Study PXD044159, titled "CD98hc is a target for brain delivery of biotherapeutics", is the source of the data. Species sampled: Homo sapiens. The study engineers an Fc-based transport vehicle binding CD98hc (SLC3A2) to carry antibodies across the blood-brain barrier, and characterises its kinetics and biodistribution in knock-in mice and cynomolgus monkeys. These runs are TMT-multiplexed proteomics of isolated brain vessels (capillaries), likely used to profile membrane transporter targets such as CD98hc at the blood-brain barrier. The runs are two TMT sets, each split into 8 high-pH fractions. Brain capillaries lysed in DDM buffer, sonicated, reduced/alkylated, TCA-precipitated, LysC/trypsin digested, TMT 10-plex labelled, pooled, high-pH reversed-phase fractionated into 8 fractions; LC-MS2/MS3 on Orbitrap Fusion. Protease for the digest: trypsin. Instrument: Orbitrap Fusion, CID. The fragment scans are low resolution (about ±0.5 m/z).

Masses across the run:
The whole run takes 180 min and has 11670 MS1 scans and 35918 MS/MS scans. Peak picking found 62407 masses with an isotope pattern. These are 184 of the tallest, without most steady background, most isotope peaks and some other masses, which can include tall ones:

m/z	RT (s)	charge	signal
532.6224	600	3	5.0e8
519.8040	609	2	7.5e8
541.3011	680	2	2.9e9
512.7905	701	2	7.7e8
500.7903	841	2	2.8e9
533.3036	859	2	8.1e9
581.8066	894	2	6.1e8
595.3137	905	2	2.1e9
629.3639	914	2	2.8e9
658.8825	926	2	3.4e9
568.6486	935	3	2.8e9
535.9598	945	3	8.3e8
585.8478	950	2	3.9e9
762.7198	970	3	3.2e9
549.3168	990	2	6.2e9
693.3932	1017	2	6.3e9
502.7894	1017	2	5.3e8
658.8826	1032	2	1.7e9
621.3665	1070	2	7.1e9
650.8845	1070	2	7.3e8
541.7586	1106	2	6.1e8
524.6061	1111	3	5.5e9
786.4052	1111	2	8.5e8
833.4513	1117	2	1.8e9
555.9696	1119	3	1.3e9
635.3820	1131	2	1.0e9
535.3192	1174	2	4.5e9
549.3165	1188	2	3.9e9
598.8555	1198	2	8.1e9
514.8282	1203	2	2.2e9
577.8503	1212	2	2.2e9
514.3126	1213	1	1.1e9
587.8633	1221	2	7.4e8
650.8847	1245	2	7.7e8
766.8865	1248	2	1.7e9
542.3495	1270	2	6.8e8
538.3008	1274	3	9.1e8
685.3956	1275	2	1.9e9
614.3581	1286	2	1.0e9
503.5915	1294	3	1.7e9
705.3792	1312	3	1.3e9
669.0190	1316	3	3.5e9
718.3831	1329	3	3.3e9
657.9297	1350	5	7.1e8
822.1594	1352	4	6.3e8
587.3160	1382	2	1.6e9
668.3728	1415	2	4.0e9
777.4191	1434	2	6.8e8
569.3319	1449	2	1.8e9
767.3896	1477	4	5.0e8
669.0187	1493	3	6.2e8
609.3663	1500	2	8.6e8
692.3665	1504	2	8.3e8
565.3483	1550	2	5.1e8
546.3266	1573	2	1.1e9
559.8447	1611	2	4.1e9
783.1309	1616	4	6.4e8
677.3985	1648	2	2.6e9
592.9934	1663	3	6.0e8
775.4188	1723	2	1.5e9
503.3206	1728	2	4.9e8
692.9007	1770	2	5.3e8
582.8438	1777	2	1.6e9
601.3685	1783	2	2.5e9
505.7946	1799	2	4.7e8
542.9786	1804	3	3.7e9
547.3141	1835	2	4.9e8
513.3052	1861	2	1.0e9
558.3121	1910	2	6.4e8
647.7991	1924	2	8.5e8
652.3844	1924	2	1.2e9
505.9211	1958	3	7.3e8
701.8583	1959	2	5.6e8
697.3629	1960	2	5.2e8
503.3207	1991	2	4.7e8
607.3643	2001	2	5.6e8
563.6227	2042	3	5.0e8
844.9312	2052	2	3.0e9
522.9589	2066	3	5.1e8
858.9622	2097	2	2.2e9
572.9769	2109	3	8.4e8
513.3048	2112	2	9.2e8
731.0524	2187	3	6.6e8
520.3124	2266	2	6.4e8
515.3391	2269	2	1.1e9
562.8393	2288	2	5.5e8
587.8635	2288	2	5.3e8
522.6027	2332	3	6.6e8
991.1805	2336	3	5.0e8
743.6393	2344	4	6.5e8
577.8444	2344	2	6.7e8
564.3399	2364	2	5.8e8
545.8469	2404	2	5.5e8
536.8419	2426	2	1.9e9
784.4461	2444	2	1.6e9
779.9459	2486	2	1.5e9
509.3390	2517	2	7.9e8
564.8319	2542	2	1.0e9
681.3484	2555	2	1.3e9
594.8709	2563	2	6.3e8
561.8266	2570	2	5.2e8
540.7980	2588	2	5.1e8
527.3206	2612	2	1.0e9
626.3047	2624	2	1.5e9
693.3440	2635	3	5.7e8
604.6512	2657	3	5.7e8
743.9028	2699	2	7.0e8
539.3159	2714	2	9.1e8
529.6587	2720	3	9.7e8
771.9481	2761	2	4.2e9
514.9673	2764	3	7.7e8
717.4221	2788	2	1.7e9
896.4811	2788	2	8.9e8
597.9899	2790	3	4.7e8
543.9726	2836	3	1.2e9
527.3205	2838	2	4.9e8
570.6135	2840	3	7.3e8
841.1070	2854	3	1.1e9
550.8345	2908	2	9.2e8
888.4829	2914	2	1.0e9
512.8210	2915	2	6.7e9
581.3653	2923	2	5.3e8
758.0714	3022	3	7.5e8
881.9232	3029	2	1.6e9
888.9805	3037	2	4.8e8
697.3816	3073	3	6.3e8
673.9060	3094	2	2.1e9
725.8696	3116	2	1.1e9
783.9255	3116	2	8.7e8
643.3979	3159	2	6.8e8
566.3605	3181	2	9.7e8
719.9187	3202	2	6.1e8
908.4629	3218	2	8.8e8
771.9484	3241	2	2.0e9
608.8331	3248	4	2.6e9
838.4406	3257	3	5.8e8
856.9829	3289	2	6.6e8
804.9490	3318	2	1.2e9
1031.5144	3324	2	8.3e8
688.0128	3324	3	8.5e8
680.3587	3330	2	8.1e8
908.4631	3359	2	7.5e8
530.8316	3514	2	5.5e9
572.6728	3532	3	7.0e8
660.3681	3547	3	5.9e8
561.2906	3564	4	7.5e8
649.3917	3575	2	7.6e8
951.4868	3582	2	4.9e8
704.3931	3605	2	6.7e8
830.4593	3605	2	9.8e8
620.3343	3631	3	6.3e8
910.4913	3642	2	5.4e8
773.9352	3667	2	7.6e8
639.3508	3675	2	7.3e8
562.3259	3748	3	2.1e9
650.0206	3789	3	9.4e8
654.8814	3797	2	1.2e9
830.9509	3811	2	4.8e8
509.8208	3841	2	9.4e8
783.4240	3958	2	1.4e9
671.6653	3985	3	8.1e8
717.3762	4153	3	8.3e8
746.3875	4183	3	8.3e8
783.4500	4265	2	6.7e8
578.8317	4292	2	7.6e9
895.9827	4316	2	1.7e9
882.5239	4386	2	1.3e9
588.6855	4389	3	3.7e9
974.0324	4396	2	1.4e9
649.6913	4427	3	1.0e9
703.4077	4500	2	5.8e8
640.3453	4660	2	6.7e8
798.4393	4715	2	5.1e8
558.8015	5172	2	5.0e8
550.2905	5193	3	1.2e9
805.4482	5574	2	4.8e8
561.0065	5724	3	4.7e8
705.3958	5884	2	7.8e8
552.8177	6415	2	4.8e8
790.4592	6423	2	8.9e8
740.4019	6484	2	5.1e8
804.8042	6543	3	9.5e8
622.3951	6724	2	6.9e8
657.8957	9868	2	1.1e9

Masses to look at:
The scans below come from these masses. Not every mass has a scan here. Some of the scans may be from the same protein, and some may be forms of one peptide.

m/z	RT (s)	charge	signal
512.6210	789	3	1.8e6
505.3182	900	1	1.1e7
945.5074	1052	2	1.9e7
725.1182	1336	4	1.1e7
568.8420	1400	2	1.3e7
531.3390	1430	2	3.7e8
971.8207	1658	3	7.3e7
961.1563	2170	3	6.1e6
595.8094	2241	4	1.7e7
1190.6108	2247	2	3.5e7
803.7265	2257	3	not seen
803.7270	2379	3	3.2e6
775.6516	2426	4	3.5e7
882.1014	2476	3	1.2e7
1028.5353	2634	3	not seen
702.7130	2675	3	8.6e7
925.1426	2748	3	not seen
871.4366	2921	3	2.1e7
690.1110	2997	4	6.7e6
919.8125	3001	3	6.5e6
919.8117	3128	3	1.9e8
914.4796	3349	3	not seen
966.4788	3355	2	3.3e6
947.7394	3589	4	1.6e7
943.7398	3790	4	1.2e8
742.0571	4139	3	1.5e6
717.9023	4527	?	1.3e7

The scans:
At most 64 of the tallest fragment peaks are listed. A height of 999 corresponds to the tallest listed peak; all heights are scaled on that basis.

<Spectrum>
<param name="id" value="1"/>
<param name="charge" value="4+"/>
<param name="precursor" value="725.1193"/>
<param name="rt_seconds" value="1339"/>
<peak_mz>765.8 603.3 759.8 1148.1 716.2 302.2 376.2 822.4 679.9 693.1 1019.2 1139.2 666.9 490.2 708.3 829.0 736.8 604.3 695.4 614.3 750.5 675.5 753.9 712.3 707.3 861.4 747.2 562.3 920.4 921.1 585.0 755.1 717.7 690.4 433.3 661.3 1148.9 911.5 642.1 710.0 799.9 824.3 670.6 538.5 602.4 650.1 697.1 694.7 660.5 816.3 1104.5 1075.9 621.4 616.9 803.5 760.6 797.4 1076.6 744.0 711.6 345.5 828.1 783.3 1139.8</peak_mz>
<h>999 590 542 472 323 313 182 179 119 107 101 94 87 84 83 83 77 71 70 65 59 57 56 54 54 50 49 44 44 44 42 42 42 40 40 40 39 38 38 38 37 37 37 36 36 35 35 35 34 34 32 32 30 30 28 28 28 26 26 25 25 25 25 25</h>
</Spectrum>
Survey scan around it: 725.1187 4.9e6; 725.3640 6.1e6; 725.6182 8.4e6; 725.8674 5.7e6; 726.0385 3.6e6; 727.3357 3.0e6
Explained peaks:
- y4, 603.3
- b23++, 1148.1
- y4++, 302.2
- y1, 376.2
- b20++, 1019.2
- b23-H2O++, 1139.2
- b12++, 666.9
- y3, 490.2
- b16++, 829.0
- y4 isotope, 604.3
- b13++, 695.4
- y7, 861.4
- y6, 747.2
- y5, 690.4
- y2, 433.3
- y18++, 911.5
- b22++, 1104.5
- b14++, 744.0
Top hit: [TMT6plex]-GEP[Oxidation]GPQGHAGAQGPP[Oxidation]GPP[Oxidation]GINGSP[Oxidation]GGK[TMT6plex]
How sure: moderate

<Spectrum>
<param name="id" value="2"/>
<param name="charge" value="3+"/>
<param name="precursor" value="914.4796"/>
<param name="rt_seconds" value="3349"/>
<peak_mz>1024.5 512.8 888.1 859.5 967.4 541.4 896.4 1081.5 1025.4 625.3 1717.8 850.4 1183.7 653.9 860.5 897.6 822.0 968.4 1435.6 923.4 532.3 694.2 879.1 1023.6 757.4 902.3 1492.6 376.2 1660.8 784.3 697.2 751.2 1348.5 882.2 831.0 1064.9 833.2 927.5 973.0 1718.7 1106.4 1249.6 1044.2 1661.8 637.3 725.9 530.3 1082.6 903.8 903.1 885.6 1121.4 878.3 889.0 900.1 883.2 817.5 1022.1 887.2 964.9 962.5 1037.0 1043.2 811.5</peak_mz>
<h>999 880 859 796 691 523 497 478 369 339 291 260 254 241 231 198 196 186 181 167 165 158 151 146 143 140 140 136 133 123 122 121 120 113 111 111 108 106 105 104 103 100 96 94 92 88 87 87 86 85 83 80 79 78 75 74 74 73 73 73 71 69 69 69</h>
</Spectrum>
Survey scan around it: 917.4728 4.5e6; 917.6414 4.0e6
Explained peaks:
- y8 or b10, 1024.5
- y8++ or b10++, 512.8
- y18++, 888.1
- y17++ or b19++, 859.5
- b9, 967.4
- y9++, 541.4
- b8, 896.4
- y9, 1081.5
- y11++, 625.3
- b19 or y17, 1717.8
- b19-H2O++ or y17-H2O++, 850.4
- b26++, 1183.7
- y12++, 653.9
- b8 isotope, 897.6
- b18-H2O++, 822.0
- b9 isotope, 968.4
- b15, 1435.6
- y19++, 923.4
- y3, 532.3
- y18-H2O++, 879.1
- y5, 757.4
- b16, 1492.6
- y1, 376.2
- b18, 1660.8
- y13++, 697.2
- b14, 1348.5
- b18++, 831.0
- y7, 927.5
- y20++, 973.0
- y23++, 1106.4
- y11, 1249.6
- b18 isotope, 1661.8
- b13-H2O++, 637.3
- y14++, 725.9
- b4, 530.3
- y9 isotope, 1082.6
- b11, 1121.4
- b8-H2O, 878.3
Top hit: [TMT6plex]-GEGGPP[Oxidation]GVAGPP[Oxidation]GGSGPAGPP[Oxidation]GPQGVK[TMT6plex]
How sure: moderate

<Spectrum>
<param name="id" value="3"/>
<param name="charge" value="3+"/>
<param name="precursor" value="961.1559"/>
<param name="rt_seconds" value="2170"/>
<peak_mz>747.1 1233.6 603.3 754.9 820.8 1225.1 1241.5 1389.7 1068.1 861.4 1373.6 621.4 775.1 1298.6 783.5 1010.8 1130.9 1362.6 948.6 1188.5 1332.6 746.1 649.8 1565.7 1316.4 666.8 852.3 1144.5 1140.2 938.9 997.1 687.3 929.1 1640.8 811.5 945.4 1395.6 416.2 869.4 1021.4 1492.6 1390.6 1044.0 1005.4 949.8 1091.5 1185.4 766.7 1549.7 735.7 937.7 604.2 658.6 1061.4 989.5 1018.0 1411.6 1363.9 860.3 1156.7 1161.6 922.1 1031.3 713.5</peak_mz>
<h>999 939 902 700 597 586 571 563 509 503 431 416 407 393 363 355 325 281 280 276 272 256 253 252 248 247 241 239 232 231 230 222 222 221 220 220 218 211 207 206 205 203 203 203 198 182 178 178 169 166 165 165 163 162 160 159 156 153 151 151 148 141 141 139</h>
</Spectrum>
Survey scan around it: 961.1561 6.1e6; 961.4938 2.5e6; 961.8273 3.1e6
Explained peaks:
- y25++, 1233.6
- y4, 603.3
- y14++, 754.9
- b16++, 820.8
- b25++, 1225.1
- y11, 1241.5
- b21++, 1068.1
- y7, 861.4
- b13, 1373.6
- y11++, 621.4
- y12, 1298.6
- y15++, 783.5
- b20++, 1010.8
- b23-H2O++, 1130.9
- b11, 1188.5
- y12++ or b12-H2O++, 649.8
- y15, 1565.7
- b12, 1316.4
- b7, 852.3
- y10, 1144.5
- b23++, 1140.2
- b13++, 687.3
- b16, 1640.8
- b19-H2O++, 945.4
- b2, 416.2
- b17++, 869.4
- y21++, 1044.0
- y24++, 1185.4
- b14++, 735.7
- y4 isotope, 604.2
- b8, 989.5
- y13, 1411.6
- y23++, 1156.7
- y9, 1031.3
Top hit: [TMT6plex]-GEPGPQGHAGAQGPP[Oxidation]GPP[Oxidation]GINGSP[Oxidation]GGK[TMT6plex]
How sure: moderate

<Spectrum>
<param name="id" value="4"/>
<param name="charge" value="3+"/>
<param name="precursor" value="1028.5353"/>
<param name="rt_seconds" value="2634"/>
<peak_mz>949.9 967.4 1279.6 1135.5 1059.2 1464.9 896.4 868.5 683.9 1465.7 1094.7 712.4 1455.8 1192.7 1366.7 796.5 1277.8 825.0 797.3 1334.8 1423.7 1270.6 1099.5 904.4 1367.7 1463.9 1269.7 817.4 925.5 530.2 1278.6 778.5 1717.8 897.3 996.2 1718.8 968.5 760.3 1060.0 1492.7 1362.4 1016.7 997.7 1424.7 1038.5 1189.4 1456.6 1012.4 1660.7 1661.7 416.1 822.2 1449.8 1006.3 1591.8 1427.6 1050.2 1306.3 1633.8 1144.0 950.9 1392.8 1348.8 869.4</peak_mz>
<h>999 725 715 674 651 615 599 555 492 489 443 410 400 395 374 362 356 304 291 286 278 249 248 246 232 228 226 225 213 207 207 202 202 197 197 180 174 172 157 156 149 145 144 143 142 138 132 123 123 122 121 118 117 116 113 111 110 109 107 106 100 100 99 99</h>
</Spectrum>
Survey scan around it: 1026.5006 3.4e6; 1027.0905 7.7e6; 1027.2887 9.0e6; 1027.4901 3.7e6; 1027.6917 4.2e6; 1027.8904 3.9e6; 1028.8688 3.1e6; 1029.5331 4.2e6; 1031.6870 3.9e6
Explained peaks:
- b9, 967.4
- y21++, 1059.2
- b8, 896.4
- y16++, 868.5
- y11++, 683.9
- y22++, 1094.7
- y12++ or a6, 712.4
- y11, 1366.7
- y14++, 796.5
- y26++, 1277.8
- y15++, 825.0
- y28++, 1334.8
- y12, 1423.7
- y8, 1099.5
- y11 isotope, 1367.7
- y10, 1269.7
- y5, 817.4
- y18++, 925.5
- b4, 530.2
- b19, 1717.8
- b8 isotope, 897.3
- b19 isotope, 1718.8
- b9 isotope, 968.5
- b16, 1492.7
- b27++, 1362.4
- y12 isotope, 1424.7
- b18, 1660.7
- b18 isotope, 1661.7
- b2, 416.1
- y14, 1591.8
- y27++, 1306.3
- y23++, 1144.0
- b14 or y11-H2O, 1348.8
Top hit: [TMT6plex]-GEGGPP[Oxidation]GVAGPP[Oxidation]GGSGPAGPP[Oxidation]GPQGVK[TMT6plex]GER
How sure: low

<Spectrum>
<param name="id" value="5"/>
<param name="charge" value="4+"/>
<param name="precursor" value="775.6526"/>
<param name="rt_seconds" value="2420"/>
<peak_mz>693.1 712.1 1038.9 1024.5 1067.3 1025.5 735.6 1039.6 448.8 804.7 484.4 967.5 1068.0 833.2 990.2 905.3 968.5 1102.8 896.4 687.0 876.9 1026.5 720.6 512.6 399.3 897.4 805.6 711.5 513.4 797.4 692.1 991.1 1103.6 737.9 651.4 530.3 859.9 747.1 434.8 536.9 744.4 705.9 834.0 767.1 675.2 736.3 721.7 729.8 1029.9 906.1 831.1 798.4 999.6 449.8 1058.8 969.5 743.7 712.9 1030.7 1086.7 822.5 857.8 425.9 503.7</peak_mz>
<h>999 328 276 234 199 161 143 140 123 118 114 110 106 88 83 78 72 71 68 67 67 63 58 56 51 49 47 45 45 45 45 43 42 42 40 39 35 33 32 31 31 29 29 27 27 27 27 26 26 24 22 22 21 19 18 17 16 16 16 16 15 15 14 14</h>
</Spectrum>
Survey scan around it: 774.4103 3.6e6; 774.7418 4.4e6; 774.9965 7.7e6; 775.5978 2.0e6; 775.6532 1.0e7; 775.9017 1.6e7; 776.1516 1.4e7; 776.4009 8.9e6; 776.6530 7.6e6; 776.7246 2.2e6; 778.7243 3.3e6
Explained peaks:
- y20+++, 693.1
- y21+++, 712.1
- y20++, 1038.9
- b10, 1024.5
- y21++, 1067.3
- b10 isotope, 1025.5
- y22+++, 735.6
- b8++, 448.8
- y14++, 804.7
- b9++, 484.4
- b9, 967.5
- y15++, 833.2
- y19++, 990.2
- b9 isotope, 968.5
- b8, 896.4
- b8 isotope, 897.4
- b7, 797.4
- b4, 530.3
- b7 isotope, 798.4
Top hit: [TMT6plex]-GEGGPP[Oxidation]GVAGPP[Oxidation]GGSGPAGP[Oxidation]P[Oxidation]GPQGVK[TMT6plex]GER
How sure: very low
Not ruled out: [TMT6plex]-GEGGPP[Oxidation]GVAGPP[Oxidation]GGSGPAGPP[Oxidation]GP[Oxidation]QGVK[TMT6plex]GER (very low)

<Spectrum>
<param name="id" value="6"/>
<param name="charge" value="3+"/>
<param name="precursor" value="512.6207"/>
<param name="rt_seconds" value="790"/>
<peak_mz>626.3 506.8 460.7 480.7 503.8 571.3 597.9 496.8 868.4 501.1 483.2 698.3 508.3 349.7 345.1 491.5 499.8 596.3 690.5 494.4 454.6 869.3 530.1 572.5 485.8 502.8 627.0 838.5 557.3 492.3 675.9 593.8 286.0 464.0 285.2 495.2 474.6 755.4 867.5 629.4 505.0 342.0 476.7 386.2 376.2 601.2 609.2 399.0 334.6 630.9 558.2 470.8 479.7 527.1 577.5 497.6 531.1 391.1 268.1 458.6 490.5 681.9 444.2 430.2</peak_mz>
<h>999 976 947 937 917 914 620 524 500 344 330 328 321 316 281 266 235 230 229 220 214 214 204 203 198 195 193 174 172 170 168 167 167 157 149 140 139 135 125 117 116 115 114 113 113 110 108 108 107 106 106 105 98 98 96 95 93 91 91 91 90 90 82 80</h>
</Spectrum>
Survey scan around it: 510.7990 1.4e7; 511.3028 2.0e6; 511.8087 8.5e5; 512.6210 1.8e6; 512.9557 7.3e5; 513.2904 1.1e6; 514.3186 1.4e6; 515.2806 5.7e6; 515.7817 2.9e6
Explained peaks: none
Top hit: unassigned

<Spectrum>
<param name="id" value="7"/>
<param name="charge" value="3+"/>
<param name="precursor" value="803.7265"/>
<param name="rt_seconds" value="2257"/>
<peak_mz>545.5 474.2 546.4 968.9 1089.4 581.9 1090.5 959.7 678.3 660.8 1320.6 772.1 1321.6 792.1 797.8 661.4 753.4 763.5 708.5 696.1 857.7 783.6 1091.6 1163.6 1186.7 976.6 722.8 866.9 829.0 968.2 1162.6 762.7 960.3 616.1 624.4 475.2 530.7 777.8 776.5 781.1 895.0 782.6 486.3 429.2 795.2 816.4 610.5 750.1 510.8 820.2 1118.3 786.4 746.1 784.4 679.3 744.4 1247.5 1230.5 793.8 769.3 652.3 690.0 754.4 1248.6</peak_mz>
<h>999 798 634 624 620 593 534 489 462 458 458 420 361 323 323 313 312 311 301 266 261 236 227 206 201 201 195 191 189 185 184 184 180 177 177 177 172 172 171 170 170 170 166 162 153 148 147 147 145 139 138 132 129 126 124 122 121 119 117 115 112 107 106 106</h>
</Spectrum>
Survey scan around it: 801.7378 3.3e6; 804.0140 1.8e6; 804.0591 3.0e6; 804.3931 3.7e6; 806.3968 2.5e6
Explained peaks:
- y10++, 545.5
- y4, 474.2
- b20++, 968.9
- y10, 1089.4
- b12++, 581.9
- y10 isotope, 1090.5
- b20-H2O++, 959.7
- y6, 678.3
- b14++, 660.8
- b14, 1320.6
- b14 isotope, 1321.6
- precursor-H2O+++, 797.8
- b7, 753.4
- b15-H2O++, 708.5
- b18++, 866.9
- y17++, 829.0
- b12, 1162.6
- y12++, 624.4
- y4 isotope, 475.2
- b19++, 895.0
- b4, 486.3
- b3, 429.2
- b13++, 610.5
- b23++, 1118.3
- b16++, 746.1
- y6 isotope, 679.3
- y12, 1247.5
- y12-NH3, 1230.5
- b7 isotope, 754.4
- y12 isotope, 1248.6
Top hit: [TMT6plex]-GAAGPP[Oxidation]GPP[Oxidation]GAAGTP[Oxidation]GLQGM[Oxidation]P[Oxidation]GER
How sure: very low

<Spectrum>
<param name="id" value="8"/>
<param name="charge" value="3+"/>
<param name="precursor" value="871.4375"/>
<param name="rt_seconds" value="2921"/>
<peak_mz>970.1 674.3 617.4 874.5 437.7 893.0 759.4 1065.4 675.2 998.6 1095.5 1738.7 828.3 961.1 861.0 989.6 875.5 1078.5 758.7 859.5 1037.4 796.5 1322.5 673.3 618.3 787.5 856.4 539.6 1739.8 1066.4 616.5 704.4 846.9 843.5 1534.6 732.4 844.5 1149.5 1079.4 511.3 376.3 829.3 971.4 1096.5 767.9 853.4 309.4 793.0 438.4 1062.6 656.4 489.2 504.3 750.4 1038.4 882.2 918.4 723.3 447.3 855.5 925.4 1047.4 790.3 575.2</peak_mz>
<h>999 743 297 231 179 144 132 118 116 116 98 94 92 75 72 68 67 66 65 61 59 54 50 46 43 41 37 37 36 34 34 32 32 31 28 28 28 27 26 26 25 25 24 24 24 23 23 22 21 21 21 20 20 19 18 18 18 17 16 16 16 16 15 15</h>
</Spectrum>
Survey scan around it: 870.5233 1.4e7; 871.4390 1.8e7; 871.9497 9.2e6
Explained peaks:
- y19++, 970.1
- b5, 674.3
- y4, 617.4
- y7, 874.5
- y7++, 437.7
- y17++, 893.0
- y14++, 759.4
- b5 isotope, 675.2
- b20++, 998.6
- b10, 1095.5
- b17, 1738.7
- b7, 828.3
- y19-H2O++, 961.1
- b17-H2O++, 861.0
- b20-H2O++, 989.6
- y7 isotope, 875.5
- y9, 1078.5
- b16++, 796.5
- y4 isotope, 618.3
- b16-H2O++, 787.5
- y7-H2O, 856.4
- b17 isotope, 1739.8
- y5, 704.4
- b15, 1534.6
- b14++, 732.4
- y10, 1149.5
- y9 isotope, 1079.4
- y8++, 511.3
- y1, 376.3
- b7 isotope, 829.3
- b10 isotope, 1096.5
- b15++, 767.9
- y4++, 309.4
- y21++, 1062.6
- b3, 489.2
- y3, 504.3
- y2, 447.3
- b8, 925.4
Top hit: [TMT6plex]-GSDGQPGPP[Oxidation]GPP[Oxidation]GTAGFP[Oxidation]GSP[Oxidation]GAK[TMT6plex]
How sure: moderate

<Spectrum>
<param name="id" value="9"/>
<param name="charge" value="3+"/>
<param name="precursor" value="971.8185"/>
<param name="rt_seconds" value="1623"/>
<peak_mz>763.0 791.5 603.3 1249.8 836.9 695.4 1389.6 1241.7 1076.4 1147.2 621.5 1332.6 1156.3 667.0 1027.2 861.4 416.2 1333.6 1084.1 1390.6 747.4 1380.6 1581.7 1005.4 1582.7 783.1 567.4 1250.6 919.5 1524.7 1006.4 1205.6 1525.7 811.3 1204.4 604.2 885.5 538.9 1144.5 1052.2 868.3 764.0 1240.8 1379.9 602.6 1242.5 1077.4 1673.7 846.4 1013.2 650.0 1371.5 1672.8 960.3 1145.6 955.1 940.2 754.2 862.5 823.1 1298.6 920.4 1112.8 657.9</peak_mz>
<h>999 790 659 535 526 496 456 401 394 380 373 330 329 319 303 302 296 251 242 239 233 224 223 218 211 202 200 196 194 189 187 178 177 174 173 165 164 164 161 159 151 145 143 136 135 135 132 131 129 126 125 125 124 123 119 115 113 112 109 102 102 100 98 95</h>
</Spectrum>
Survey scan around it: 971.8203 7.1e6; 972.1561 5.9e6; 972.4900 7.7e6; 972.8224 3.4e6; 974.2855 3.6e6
Explained peaks:
- y14++, 763.0
- y15++, 791.5
- y4, 603.3
- y25++, 1249.8
- b16++, 836.9
- b13++, 695.4
- b13, 1389.6
- y11, 1241.7
- b9, 1076.4
- b23-H2O++, 1147.2
- y11++, 621.5
- b12, 1332.6
- b23++, 1156.3
- b12++, 667.0
- b20++, 1027.2
- y7, 861.4
- b2 or y2-NH3, 416.2
- b12 isotope, 1333.6
- b21++, 1084.1
- b13 isotope, 1390.6
- y6, 747.4
- y15, 1581.7
- b8, 1005.4
- y15 isotope, 1582.7
- b10++, 567.4
- y18++, 919.5
- y14, 1524.7
- y14 isotope, 1525.7
- b6, 811.3
- b11, 1204.4
- y4 isotope, 604.2
- b17++, 885.5
- b9++, 538.9
- y10, 1144.5
- y21++, 1052.2
- b7, 868.3
- b11++, 602.6
- y11 isotope, 1242.5
- b9 isotope, 1077.4
- b16 isotope, 1673.7
- y16-H2O++, 846.4
- y12++, 650.0
- b16, 1672.8
- y10 isotope, 1145.6
- y19++, 955.1
- y7 isotope, 862.5
- y12, 1298.6
- b22++, 1112.8
Top hit: [TMT6plex]-GEP[Oxidation]GPQGHAGAQGP[Oxidation]P[Oxidation]GPP[Oxidation]GINGSP[Oxidation]GGK[TMT6plex]
How sure: moderate

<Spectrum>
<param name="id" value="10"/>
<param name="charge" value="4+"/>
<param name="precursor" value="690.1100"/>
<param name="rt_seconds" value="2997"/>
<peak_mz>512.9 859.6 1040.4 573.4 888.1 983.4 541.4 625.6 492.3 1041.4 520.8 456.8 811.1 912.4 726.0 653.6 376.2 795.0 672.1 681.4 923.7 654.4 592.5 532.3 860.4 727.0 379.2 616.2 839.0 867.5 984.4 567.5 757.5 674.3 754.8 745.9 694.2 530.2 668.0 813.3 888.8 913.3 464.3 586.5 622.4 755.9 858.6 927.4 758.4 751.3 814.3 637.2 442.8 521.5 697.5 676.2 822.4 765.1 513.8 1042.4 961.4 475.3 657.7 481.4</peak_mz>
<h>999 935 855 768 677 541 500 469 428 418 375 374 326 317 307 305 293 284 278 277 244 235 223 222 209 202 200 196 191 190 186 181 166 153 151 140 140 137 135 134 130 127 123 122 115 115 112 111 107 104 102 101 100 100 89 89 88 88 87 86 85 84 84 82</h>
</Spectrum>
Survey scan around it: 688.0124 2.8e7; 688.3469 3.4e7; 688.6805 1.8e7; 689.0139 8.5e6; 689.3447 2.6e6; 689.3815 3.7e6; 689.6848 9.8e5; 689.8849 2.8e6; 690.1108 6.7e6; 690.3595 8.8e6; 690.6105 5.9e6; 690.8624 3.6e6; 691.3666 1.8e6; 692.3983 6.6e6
Explained peaks:
- y8++, 512.9
- y17++, 859.6
- b10 or b23-H2O++, 1040.4
- y18++, 888.1
- b9, 983.4
- y9++, 541.4
- y16++, 811.1
- b8, 912.4
- y14++, 726.0
- y1, 376.2
- y19++, 923.7
- y3, 532.3
- b18++, 839.0
- b19++, 867.5
- b9 isotope, 984.4
- y5, 757.5
- b16++ or y15++, 754.8
- b4, 530.2
- b7, 813.3
- b8 isotope, 913.3
- y7++, 464.3
- y7, 927.4
- y13++, 697.5
- y2, 475.3
Top hit: [TMT6plex]-GEGGP[Oxidation]P[Oxidation]GVAGPP[Oxidation]GGSGPAGPP[Oxidation]GPQGVK[TMT6plex]
How sure: moderate

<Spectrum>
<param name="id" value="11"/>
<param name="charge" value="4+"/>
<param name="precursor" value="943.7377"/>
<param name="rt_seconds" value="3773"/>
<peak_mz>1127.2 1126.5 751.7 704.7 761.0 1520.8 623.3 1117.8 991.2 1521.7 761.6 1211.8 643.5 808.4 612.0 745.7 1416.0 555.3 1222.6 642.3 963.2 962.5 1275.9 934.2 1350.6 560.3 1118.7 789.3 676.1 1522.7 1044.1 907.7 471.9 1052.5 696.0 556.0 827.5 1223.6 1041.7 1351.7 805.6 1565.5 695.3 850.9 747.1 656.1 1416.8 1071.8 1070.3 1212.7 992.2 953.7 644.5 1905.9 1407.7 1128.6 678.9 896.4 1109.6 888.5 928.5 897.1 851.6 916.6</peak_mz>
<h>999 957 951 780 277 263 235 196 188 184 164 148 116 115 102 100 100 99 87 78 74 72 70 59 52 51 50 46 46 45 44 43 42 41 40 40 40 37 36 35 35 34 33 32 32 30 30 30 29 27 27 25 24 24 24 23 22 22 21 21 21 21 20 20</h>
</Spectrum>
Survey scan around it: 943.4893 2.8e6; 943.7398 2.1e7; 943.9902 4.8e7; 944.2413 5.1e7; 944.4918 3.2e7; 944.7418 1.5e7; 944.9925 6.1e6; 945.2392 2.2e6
Explained peaks:
- y19++, 1126.5
- y19+++, 751.7
- b13++, 704.7
- b14++, 761.0
- b14, 1520.8
- y19-H2O++, 1117.8
- y16++, 991.2
- b14 isotope, 1521.7
- y21++, 1211.8
- y4, 643.5
- y21+++, 808.4
- b11++, 612.0
- y19-H2O+++ or y19-NH3+++, 745.7
- b26++ or y25-H2O++, 1416.0
- b10++, 555.3
- b11, 1222.6
- y15++, 962.5
- y22++, 1275.9
- y14++, 934.2
- b12, 1350.6
- b4, 560.3
- y7++, 471.9
- b9, 1052.5
- b7, 827.5
- b11 isotope, 1223.6
- y17++, 1041.7
- b12 isotope, 1351.7
- b29++, 1565.5
- y18++, 1070.3
- y4 isotope, 644.5
- b13, 1407.7
- y9++, 678.9
- b10, 1109.6
Top hit: [TMT6plex]-GDTGPP[Oxidation]GPQGLQGLP[Oxidation]GTGGPP[Oxidation]GENGK[TMT6plex]P[Oxidation]GEP[Oxidation]GPK[TMT6plex]
How sure: low

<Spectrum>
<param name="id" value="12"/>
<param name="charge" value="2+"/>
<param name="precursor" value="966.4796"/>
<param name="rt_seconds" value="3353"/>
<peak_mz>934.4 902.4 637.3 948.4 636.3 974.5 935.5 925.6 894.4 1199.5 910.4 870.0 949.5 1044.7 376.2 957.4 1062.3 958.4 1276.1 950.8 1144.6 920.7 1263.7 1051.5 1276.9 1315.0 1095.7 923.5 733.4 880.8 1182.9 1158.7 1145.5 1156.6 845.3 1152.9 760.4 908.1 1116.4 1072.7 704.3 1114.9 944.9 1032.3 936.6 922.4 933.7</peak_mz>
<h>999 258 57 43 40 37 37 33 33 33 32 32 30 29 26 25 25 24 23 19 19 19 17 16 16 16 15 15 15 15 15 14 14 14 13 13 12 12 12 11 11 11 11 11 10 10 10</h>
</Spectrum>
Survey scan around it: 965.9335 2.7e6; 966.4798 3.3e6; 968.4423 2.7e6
Explained peaks:
- y10, 974.5
- b11, 1199.5
Top hit: [TMT6plex]-GEM[Oxidation]GPAGIP[Oxidation]GAP[Oxidation]GLM[Oxidation]GAR
How sure: very low
Not ruled out: [TMT6plex]-GEMGP[Oxidation]AGIP[Oxidation]GAP[Oxidation]GLM[Oxidation]GAR (very low)

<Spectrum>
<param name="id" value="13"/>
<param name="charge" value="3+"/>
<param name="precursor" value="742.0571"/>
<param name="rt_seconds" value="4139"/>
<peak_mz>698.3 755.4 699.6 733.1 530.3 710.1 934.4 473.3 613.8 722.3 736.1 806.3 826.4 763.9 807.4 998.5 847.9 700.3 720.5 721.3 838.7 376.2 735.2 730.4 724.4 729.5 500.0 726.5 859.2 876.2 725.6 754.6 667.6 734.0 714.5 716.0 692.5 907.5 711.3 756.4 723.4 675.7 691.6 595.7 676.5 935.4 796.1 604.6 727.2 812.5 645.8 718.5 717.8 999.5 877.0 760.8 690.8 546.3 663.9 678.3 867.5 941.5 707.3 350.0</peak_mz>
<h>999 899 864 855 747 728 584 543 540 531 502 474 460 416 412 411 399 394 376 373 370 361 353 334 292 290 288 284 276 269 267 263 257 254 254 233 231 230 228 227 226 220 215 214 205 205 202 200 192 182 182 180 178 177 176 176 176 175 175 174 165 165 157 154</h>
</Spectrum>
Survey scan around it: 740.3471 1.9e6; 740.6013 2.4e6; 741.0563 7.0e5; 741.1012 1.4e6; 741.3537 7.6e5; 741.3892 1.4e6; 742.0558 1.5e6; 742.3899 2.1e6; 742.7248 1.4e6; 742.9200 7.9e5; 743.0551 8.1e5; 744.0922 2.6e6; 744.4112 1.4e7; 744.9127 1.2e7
Explained peaks:
- b6 or b12++, 698.3
- b7, 755.4
- y13++, 699.6
- b4, 530.3
- b3, 473.3
- precursor-H2O+++, 736.1
- b8, 826.4
- y14++, 735.2
- y18++, 876.2
- b7 isotope, 756.4
Top hit: [TMT6plex]-GDAGAPGAPGGK[TMT6plex]GDAGAPGER as its M+1 isotope
How sure: very low

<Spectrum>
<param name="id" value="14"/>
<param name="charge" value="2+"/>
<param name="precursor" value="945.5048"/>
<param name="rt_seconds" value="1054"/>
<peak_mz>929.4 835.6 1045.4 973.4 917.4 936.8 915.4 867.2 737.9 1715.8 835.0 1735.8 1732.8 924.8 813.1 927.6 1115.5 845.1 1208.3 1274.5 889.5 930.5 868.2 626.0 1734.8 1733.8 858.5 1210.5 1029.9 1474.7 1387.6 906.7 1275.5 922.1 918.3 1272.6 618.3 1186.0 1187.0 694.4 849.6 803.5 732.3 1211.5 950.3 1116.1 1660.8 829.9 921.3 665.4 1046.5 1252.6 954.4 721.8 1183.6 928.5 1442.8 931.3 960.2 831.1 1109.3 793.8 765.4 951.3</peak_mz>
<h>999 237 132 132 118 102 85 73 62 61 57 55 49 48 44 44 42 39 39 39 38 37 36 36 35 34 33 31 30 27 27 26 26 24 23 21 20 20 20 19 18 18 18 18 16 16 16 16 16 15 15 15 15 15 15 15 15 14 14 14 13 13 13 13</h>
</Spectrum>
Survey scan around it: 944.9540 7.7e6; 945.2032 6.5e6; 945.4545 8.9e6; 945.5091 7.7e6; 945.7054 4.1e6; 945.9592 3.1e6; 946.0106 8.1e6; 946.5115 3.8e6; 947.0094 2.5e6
Explained peaks:
- y10, 973.4
- b5, 917.4
- precursor-H2O++, 936.8
- y13++, 737.9
- b14, 1715.8
- a5, 889.5
- y13, 1474.7
- y12, 1387.6
- b5 isotope, 918.3
- b9, 1272.6
- y6, 618.3
Top hit: [TMT6plex]-GESGK[TMT6plex]P[Oxidation]GANGLSGER
How sure: moderate

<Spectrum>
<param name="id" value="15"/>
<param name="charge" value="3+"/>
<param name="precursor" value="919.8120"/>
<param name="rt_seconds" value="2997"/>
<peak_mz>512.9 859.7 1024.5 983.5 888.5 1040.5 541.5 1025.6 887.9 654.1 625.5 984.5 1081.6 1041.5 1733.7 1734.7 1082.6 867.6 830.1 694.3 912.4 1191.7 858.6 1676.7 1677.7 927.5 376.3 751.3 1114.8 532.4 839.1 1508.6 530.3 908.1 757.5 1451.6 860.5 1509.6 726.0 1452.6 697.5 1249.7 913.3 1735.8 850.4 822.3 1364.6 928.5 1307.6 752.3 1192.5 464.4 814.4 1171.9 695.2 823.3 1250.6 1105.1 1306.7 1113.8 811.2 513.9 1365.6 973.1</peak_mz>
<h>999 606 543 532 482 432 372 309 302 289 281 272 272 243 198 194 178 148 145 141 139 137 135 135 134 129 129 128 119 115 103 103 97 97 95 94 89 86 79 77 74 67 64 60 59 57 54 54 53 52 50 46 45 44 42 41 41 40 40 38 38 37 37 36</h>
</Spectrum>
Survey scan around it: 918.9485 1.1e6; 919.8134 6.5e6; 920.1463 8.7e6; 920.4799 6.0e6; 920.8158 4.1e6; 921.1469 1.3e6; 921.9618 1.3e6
Explained peaks:
- y8++, 512.9
- y17++, 859.7
- y8, 1024.5
- b9, 983.5
- b10, 1040.5
- y9++, 541.5
- y8 isotope, 1025.6
- y18++, 887.9
- y12++ or b13++, 654.1
- y11++, 625.5
- b9 isotope, 984.5
- y9, 1081.6
- b10 isotope, 1041.5
- b19, 1733.7
- b19 isotope, 1734.7
- y9 isotope, 1082.6
- b19++, 867.6
- b18-H2O++, 830.1
- b8, 912.4
- b26++, 1191.7
- b19-H2O++, 858.6
- b18, 1676.7
- b18 isotope, 1677.7
- y7, 927.5
- y1, 376.3
- y23++, 1114.8
- y3, 532.4
- b18++, 839.1
- b16, 1508.6
- b4, 530.3
- y5, 757.5
- b15, 1451.6
- b16 isotope, 1509.6
- y14++, 726.0
- b15 isotope, 1452.6
- y13++, 697.5
- y11, 1249.7
- b8 isotope, 913.3
- y17-H2O++, 850.4
- b14, 1364.6
- y7 isotope, 928.5
- b13, 1307.6
- y7++, 464.4
- y6, 814.4
- y25++, 1171.9
- y12, 1306.7
- y16++, 811.2
- b14 isotope, 1365.6
- y20++, 973.1
Top hit: [TMT6plex]-GEGGP[Oxidation]P[Oxidation]GVAGPP[Oxidation]GGSGPAGPP[Oxidation]GPQGVK[TMT6plex]
How sure: moderate

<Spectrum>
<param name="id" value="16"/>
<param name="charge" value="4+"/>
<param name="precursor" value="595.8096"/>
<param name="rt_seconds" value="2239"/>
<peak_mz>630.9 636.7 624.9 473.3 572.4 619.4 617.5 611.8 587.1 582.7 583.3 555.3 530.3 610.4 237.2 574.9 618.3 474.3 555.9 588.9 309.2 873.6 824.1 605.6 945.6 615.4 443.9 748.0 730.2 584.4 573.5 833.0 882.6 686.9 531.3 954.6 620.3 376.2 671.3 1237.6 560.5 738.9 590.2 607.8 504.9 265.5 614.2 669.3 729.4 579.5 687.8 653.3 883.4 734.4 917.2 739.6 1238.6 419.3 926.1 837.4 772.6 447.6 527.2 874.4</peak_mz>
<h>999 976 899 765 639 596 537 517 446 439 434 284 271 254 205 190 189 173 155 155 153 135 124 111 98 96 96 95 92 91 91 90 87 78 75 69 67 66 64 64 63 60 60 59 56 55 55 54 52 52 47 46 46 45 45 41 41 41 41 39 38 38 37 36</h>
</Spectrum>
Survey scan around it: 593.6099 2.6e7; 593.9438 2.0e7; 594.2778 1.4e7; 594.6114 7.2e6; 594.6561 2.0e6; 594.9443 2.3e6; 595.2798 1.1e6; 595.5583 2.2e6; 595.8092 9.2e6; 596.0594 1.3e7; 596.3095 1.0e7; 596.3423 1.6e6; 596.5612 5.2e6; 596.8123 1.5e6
Explained peaks:
- y12++, 636.7
- y2, 473.3
- y10++, 572.4
- b12++, 619.4
- y4, 617.5
- b10++, 555.3
- y3, 530.3
- b12-H2O++, 610.4
- y2++, 237.2
- b11-H2O++, 574.9
- y2 isotope, 474.3
- y4++, 309.2
- b18-H2O++, 873.6
- b17-H2O++, 824.1
- b20-H2O++, 945.6
- y7++, 443.9
- b15++, 748.0
- b17++, 833.0
- b18++, 882.6
- y13++, 686.9
- y3 isotope, 531.3
- b20++, 954.6
- y1, 376.2
- b12, 1237.6
- b15-H2O++, 738.9
- y11++, 607.8
- b5, 669.3
- b12 isotope, 1238.6
- b19++, 926.1
- b7, 837.4
- y15++, 772.6
Top hit: [TMT6plex]-DGPP[Oxidation]GPAGNTGAP[Oxidation]GSP[Oxidation]GVSGPK[TMT6plex]
How sure: moderate

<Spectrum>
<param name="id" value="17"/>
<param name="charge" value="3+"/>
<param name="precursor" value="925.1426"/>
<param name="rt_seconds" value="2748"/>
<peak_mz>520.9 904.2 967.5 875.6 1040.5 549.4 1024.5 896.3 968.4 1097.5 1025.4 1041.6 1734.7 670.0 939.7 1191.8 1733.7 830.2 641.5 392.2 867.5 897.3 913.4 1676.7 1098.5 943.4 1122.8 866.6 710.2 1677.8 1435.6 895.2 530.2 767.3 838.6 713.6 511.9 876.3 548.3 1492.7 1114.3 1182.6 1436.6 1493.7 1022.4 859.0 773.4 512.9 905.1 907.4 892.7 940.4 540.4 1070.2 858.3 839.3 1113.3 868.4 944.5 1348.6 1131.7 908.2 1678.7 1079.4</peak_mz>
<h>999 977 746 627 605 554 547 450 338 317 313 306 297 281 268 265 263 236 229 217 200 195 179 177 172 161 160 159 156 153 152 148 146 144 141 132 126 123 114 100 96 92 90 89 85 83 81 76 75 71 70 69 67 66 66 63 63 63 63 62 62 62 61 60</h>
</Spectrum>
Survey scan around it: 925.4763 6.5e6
Explained peaks:
- y8++, 520.9
- y18++, 904.2
- b9, 967.5
- y17++, 875.6
- y8, 1040.5
- y9++, 549.4
- b10, 1024.5
- b8, 896.3
- b9 isotope, 968.4
- y9, 1097.5
- b10 isotope, 1025.4
- y8 isotope, 1041.6
- b19 isotope, 1734.7
- y12++, 670.0
- y19++, 939.7
- b19, 1733.7
- y11++, 641.5
- b19++, 867.5
- b8 isotope, 897.3
- b18, 1676.7
- y9 isotope, 1098.5
- y7, 943.4
- y23++, 1122.8
- b18 isotope, 1677.8
- b15, 1435.6
- b4, 530.2
- y13++, 713.6
- b16, 1492.7
- b15 isotope, 1436.6
- b16 isotope, 1493.7
- y8-H2O, 1022.4
- y5, 773.4
- b19-H2O++, 858.3
- y7 isotope, 944.5
- b14, 1348.6
Top hit: [TMT6plex]-GEGGPP[Oxidation]GVAGPP[Oxidation]GGSGP[Oxidation]AGPP[Oxidation]GP[Oxidation]QGVK[TMT6plex]
How sure: very low

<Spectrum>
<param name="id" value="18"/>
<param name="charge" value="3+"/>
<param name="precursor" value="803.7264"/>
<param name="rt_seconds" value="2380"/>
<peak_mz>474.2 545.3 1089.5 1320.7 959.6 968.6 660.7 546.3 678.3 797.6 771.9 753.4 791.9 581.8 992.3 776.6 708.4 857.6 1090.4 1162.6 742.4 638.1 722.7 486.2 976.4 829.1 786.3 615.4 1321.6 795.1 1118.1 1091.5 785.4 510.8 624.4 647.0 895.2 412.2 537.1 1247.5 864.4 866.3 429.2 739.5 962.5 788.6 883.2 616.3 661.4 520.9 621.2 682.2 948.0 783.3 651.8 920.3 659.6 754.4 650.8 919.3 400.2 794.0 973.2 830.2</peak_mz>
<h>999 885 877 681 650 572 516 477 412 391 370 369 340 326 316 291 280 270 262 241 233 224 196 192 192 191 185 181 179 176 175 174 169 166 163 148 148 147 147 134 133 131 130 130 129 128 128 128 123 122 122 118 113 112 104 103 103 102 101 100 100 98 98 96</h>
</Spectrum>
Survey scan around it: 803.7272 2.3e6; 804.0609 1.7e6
Explained peaks:
- y4, 474.2
- y10++, 545.3
- y10, 1089.5
- b14, 1320.7
- b20-H2O++, 959.6
- b20++, 968.6
- b14++, 660.7
- y6, 678.3
- precursor-H2O+++, 797.6
- b7, 753.4
- b12++, 581.8
- b15-H2O++, 708.4
- y18++ or b18-H2O++, 857.6
- y10 isotope, 1090.4
- b12, 1162.6
- b4, 486.2
- y9, 976.4
- y17++, 829.1
- y12-H2O++, 615.4
- b14 isotope, 1321.6
- b23++, 1118.1
- y12++, 624.4
- b19++, 895.2
- y12, 1247.5
- b3, 429.2
- y20++, 962.5
- y5, 621.2
- b7 isotope, 754.4
- y8, 919.3
Top hit: [TMT6plex]-GAAGPP[Oxidation]GPP[Oxidation]GAAGTP[Oxidation]GLQGM[Oxidation]P[Oxidation]GER
How sure: moderate

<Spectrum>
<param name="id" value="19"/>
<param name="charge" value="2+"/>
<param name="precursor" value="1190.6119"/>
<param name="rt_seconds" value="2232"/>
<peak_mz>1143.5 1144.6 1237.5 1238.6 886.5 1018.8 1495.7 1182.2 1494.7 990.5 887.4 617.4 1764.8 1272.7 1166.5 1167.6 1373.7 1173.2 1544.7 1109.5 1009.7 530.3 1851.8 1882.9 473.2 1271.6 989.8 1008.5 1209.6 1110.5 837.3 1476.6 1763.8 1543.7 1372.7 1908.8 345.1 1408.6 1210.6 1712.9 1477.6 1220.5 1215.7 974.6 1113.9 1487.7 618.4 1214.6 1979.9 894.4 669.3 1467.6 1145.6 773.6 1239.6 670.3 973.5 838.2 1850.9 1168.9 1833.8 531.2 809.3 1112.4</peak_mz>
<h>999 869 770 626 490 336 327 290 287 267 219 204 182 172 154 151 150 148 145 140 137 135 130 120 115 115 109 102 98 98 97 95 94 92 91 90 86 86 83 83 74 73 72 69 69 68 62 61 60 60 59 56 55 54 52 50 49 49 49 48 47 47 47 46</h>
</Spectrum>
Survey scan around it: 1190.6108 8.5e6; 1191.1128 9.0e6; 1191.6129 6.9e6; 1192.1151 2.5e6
Explained peaks:
- y10, 1143.5
- y10 isotope, 1144.6
- b12, 1237.5
- b12 isotope, 1238.6
- y7, 886.5
- y21++, 1018.8
- b15 isotope, 1495.7
- b15, 1494.7
- y7 isotope, 887.4
- y4, 617.4
- b11, 1166.5
- b10, 1109.5
- y3, 530.3
- y2, 473.2
- y12, 1271.6
- y20++, 989.8
- b9, 1008.5
- b10 isotope, 1110.5
- b7, 837.3
- b15-H2O, 1476.6
- b18, 1763.8
- y15, 1543.7
- y13, 1372.7
- b1, 345.1
- b12-NH3, 1220.5
- y4 isotope, 618.4
- y11, 1214.6
- b8, 894.4
- b5, 669.3
- y6, 773.6
- y8, 973.5
- b7 isotope, 838.2
- b19, 1850.9
- b19-NH3, 1833.8
- y3 isotope, 531.2
- a7, 809.3
Top hit: [TMT6plex]-DGPP[Oxidation]GPAGNTGAP[Oxidation]GSP[Oxidation]GVSGPK[TMT6plex]
How sure: moderate

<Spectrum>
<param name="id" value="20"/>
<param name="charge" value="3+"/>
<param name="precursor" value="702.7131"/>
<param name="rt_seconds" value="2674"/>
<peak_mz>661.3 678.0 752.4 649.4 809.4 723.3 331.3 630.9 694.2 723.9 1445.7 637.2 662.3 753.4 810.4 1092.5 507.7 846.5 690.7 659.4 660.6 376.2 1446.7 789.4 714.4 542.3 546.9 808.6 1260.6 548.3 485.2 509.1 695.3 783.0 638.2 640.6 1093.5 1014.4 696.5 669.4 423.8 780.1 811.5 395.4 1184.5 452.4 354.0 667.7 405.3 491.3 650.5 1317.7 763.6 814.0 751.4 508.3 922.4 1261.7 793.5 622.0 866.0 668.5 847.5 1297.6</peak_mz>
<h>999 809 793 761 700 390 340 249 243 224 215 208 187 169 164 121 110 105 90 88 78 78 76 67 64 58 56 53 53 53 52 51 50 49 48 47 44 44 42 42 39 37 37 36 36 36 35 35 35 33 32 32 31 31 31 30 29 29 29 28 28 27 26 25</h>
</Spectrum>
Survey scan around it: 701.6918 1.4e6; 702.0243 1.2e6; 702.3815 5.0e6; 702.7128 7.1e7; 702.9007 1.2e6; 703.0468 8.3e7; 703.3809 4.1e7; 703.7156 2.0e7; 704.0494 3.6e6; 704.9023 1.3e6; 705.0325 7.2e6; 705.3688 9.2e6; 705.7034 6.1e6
Explained peaks:
- y4, 661.3
- y12++, 678.0
- b6, 752.4
- y11++, 649.4
- b7, 809.4
- b14++, 723.3
- y4++, 331.3
- b12++, 630.9
- b14, 1445.7
- y4 isotope, 662.3
- b6 isotope, 753.4
- b7 isotope, 810.4
- b10, 1092.5
- y8++, 507.7
- y6, 846.5
- b13++, 659.4
- y1, 376.2
- b14 isotope, 1446.7
- y5, 789.4
- b14-H2O++, 714.4
- b4, 542.3
- b10++, 546.9
- b16++, 808.6
- b12, 1260.6
- y3, 548.3
- b3, 485.2
- y14++, 783.0
- b10 isotope, 1093.5
- y8, 1014.4
- y6++, 423.8
- y10, 1184.5
- y2, 491.3
- b13, 1317.7
- b8, 922.4
- b12 isotope, 1261.7
- b17++, 866.0
- y6 isotope, 847.5
- y11, 1297.6
Top hit: [TMT6plex]-GPTGPIGP[Oxidation]P[Oxidation]GPAGQP[Oxidation]GDK[TMT6plex]
How sure: moderate

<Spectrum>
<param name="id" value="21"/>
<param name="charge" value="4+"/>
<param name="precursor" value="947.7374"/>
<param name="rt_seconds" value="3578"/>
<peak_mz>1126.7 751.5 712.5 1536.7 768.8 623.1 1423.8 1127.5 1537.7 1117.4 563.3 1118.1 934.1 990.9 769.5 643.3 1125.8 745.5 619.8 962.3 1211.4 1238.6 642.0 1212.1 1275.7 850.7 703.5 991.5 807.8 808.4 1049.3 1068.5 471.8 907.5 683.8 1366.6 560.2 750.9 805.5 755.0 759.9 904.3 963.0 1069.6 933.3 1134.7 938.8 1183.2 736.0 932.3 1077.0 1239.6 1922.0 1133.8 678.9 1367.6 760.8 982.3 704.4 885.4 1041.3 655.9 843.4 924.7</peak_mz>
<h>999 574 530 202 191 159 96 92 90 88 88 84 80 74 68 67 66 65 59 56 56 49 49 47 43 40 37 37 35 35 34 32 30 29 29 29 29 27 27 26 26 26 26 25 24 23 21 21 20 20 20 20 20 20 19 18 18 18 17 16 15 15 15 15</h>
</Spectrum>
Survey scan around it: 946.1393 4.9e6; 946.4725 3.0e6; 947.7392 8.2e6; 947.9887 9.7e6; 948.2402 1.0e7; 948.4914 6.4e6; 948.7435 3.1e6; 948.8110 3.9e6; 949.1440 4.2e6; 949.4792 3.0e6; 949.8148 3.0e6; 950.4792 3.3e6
Explained peaks:
- y19++, 1126.7
- y19+++, 751.5
- b13++, 712.5
- b14, 1536.7
- b14++, 768.8
- b26++ or b13, 1423.8
- b14 isotope, 1537.7
- y19-H2O++, 1117.4
- b10++, 563.3
- y14++, 934.1
- y16++, 990.9
- y4, 643.3
- b11, 1238.6
- y21++, 1212.1
- y22++, 1275.7
- b9, 1068.5
- y7++, 471.8
- b12, 1366.6
- b4, 560.2
- b9 isotope, 1069.6
- y20++, 1183.2
- y10++, 736.0
- b11 isotope, 1239.6
- b12 isotope, 1367.6
- b7, 843.4
Top hit: [TMT6plex]-GDTGP[Oxidation]P[Oxidation]GPQGLQGLP[Oxidation]GTGGPP[Oxidation]GENGK[TMT6plex]P[Oxidation]GEP[Oxidation]GPK[TMT6plex]
How sure: low
Not ruled out: [TMT6plex]-GDTGPP[Oxidation]GP[Oxidation]QGLQGLP[Oxidation]GTGGPP[Oxidation]GENGK[TMT6plex]P[Oxidation]GEP[Oxidation]GPK[TMT6plex] (very low)

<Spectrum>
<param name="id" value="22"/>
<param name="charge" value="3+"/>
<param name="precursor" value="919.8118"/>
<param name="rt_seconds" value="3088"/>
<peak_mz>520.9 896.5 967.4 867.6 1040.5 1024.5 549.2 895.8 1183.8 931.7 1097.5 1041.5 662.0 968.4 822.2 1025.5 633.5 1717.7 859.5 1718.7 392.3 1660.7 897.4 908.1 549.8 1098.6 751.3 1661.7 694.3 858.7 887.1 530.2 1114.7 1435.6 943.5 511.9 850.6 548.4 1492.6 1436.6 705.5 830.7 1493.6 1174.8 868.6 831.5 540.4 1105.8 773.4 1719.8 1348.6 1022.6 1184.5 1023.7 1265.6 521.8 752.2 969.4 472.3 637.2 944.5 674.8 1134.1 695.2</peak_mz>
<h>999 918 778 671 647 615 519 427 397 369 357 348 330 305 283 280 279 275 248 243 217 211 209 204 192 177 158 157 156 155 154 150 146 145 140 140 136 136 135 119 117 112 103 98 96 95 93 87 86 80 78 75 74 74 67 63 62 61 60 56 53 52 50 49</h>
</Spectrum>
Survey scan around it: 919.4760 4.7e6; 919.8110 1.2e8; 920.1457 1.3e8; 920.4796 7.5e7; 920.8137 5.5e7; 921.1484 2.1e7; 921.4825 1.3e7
Explained peaks:
- y8++, 520.9
- b9, 967.4
- y17++, 867.6
- y8, 1040.5
- b10, 1024.5
- y9++, 549.2
- y18++, 895.8
- y19++, 931.7
- y9, 1097.5
- y8 isotope, 1041.5
- y12++, 662.0
- b9 isotope, 968.4
- b10 isotope, 1025.5
- y11++, 633.5
- b19, 1717.7
- b19++, 859.5
- b19 isotope, 1718.7
- b18, 1660.7
- b20++, 908.1
- y9 isotope, 1098.6
- b18 isotope, 1661.7
- y18-H2O++, 887.1
- b4, 530.2
- y23++, 1114.7
- b15, 1435.6
- y7, 943.5
- b19-H2O++, 850.6
- b16, 1492.6
- b15 isotope, 1436.6
- y13++, 705.5
- b18++, 830.7
- b16 isotope, 1493.6
- y5, 773.4
- b14, 1348.6
- y8-H2O, 1022.6
- y11, 1265.6
- y7++, 472.3
- b13-H2O++, 637.2
- y7 isotope, 944.5
- b14++, 674.8
- y24-H2O++, 1134.1
Top hit: [TMT6plex]-GEGGPP[Oxidation]GVAGPP[Oxidation]GGSGPAGPP[Oxidation]GP[Oxidation]QGVK[TMT6plex]
How sure: very low

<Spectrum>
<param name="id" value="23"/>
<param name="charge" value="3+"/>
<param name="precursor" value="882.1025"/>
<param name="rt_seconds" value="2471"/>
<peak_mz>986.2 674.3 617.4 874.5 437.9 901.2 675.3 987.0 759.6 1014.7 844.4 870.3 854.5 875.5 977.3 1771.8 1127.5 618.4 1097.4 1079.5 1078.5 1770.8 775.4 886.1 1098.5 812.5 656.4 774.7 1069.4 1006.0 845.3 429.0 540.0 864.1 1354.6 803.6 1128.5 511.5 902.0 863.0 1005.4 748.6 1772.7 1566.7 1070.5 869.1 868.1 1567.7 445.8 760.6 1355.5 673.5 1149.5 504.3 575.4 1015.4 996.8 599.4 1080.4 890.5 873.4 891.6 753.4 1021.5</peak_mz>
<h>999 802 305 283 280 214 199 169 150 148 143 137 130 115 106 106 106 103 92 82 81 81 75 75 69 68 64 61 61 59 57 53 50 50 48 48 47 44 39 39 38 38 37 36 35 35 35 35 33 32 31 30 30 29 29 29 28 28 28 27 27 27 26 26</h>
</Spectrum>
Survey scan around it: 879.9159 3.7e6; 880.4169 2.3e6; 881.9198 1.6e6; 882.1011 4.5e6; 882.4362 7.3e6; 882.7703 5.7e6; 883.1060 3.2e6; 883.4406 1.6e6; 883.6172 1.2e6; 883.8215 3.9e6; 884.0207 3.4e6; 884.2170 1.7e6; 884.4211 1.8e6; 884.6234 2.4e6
Explained peaks:
- y19++, 986.2
- b5, 674.3
- y4, 617.4
- y7, 874.5
- y7++, 437.9
- y17++, 901.2
- b5 isotope, 675.3
- y14++, 759.6
- b20++, 1014.7
- b7 or y16++, 844.4
- y7 isotope, 875.5
- y19-H2O++ or y19-NH3++, 977.3
- b17 isotope, 1771.8
- b10, 1127.5
- y4 isotope, 618.4
- y9 or y21++, 1078.5
- b17, 1770.8
- b17++, 886.1
- b16++, 812.5
- b5-H2O, 656.4
- y9++, 540.0
- b10 isotope, 1128.5
- y8++, 511.5
- b15, 1566.7
- b15 isotope, 1567.7
- y10, 1149.5
- y3, 504.3
- y10++, 575.4
- y4-H2O, 599.4
- y8, 1021.5
Top hit: [TMT6plex]-GSDGQP[Oxidation]GP[Oxidation]P[Oxidation]GPP[Oxidation]GTAGFP[Oxidation]GSP[Oxidation]GAK[TMT6plex]
How sure: very low

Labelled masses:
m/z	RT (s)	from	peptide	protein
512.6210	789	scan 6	unknown	-
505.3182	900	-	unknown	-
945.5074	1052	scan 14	[TMT6plex]-GESGK[TMT6plex]P[Oxidation]GANGLSGER (uncertain)	COL3A1, if the peptide is right
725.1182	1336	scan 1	[TMT6plex]-GEP[Oxidation]GPQGHAGAQGPP[Oxidation]GPP[Oxidation]GINGSP[Oxidation]GGK[TMT6plex] (uncertain)	COL3A1, if the peptide is right
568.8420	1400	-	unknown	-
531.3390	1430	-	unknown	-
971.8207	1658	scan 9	[TMT6plex]-GEP[Oxidation]GPQGHAGAQGP[Oxidation]P[Oxidation]GPP[Oxidation]GINGSP[Oxidation]GGK[TMT6plex] (uncertain)	COL3A1, if the peptide is right
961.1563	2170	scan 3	[TMT6plex]-GEPGPQGHAGAQGPP[Oxidation]GPP[Oxidation]GINGSP[Oxidation]GGK[TMT6plex] (uncertain)	COL3A1, if the peptide is right
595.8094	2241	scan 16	[TMT6plex]-DGPP[Oxidation]GPAGNTGAP[Oxidation]GSP[Oxidation]GVSGPK[TMT6plex] (uncertain)	COL3A1, if the peptide is right
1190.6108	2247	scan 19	[TMT6plex]-DGPP[Oxidation]GPAGNTGAP[Oxidation]GSP[Oxidation]GVSGPK[TMT6plex] (uncertain)	COL3A1, if the peptide is right
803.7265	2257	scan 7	[TMT6plex]-GAAGPP[Oxidation]GPP[Oxidation]GAAGTP[Oxidation]GLQGM[Oxidation]P[Oxidation]GER (only a guess)	COL3A1, if the peptide is right
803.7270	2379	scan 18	[TMT6plex]-GAAGPP[Oxidation]GPP[Oxidation]GAAGTP[Oxidation]GLQGM[Oxidation]P[Oxidation]GER (uncertain)	COL3A1, if the peptide is right
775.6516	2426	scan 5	[TMT6plex]-GEGGPP[Oxidation]GVAGPP[Oxidation]GGSGPAGP[Oxidation]P[Oxidation]GPQGVK[TMT6plex]GER (only a guess)	COL3A1, if the peptide is right
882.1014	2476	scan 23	[TMT6plex]-GSDGQP[Oxidation]GP[Oxidation]P[Oxidation]GPP[Oxidation]GTAGFP[Oxidation]GSP[Oxidation]GAK[TMT6plex] (only a guess)	COL3A1, if the peptide is right
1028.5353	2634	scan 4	[TMT6plex]-GEGGPP[Oxidation]GVAGPP[Oxidation]GGSGPAGPP[Oxidation]GPQGVK[TMT6plex]GER (uncertain)	COL3A1, if the peptide is right
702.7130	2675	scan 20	[TMT6plex]-GPTGPIGP[Oxidation]P[Oxidation]GPAGQP[Oxidation]GDK[TMT6plex] (uncertain)	COL3A1, if the peptide is right
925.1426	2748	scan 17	[TMT6plex]-GEGGPP[Oxidation]GVAGPP[Oxidation]GGSGP[Oxidation]AGPP[Oxidation]GP[Oxidation]QGVK[TMT6plex] (only a guess)	COL3A1, if the peptide is right
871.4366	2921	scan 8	[TMT6plex]-GSDGQPGPP[Oxidation]GPP[Oxidation]GTAGFP[Oxidation]GSP[Oxidation]GAK[TMT6plex] (uncertain)	COL3A1, if the peptide is right
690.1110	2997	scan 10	[TMT6plex]-GEGGP[Oxidation]P[Oxidation]GVAGPP[Oxidation]GGSGPAGPP[Oxidation]GPQGVK[TMT6plex] (uncertain)	COL3A1, if the peptide is right
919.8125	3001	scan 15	[TMT6plex]-GEGGP[Oxidation]P[Oxidation]GVAGPP[Oxidation]GGSGPAGPP[Oxidation]GPQGVK[TMT6plex] (uncertain)	COL3A1, if the peptide is right
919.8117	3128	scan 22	[TMT6plex]-GEGGPP[Oxidation]GVAGPP[Oxidation]GGSGPAGPP[Oxidation]GP[Oxidation]QGVK[TMT6plex] (only a guess)	COL3A1, if the peptide is right
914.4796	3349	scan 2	[TMT6plex]-GEGGPP[Oxidation]GVAGPP[Oxidation]GGSGPAGPP[Oxidation]GPQGVK[TMT6plex] (uncertain)	COL3A1, if the peptide is right
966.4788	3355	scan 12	[TMT6plex]-GEM[Oxidation]GPAGIP[Oxidation]GAP[Oxidation]GLM[Oxidation]GAR (only a guess)	COL3A1, if the peptide is right
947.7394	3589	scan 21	[TMT6plex]-GDTGP[Oxidation]P[Oxidation]GPQGLQGLP[Oxidation]GTGGPP[Oxidation]GENGK[TMT6plex]P[Oxidation]GEP[Oxidation]GPK[TMT6plex] (uncertain)	COL3A1, if the peptide is right
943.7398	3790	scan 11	[TMT6plex]-GDTGPP[Oxidation]GPQGLQGLP[Oxidation]GTGGPP[Oxidation]GENGK[TMT6plex]P[Oxidation]GEP[Oxidation]GPK[TMT6plex] (uncertain)	COL3A1, if the peptide is right
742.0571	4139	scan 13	[TMT6plex]-GDAGAPGAPGGK[TMT6plex]GDAGAPGER as its M+1 isotope (only a guess)	COL3A1, if the peptide is right
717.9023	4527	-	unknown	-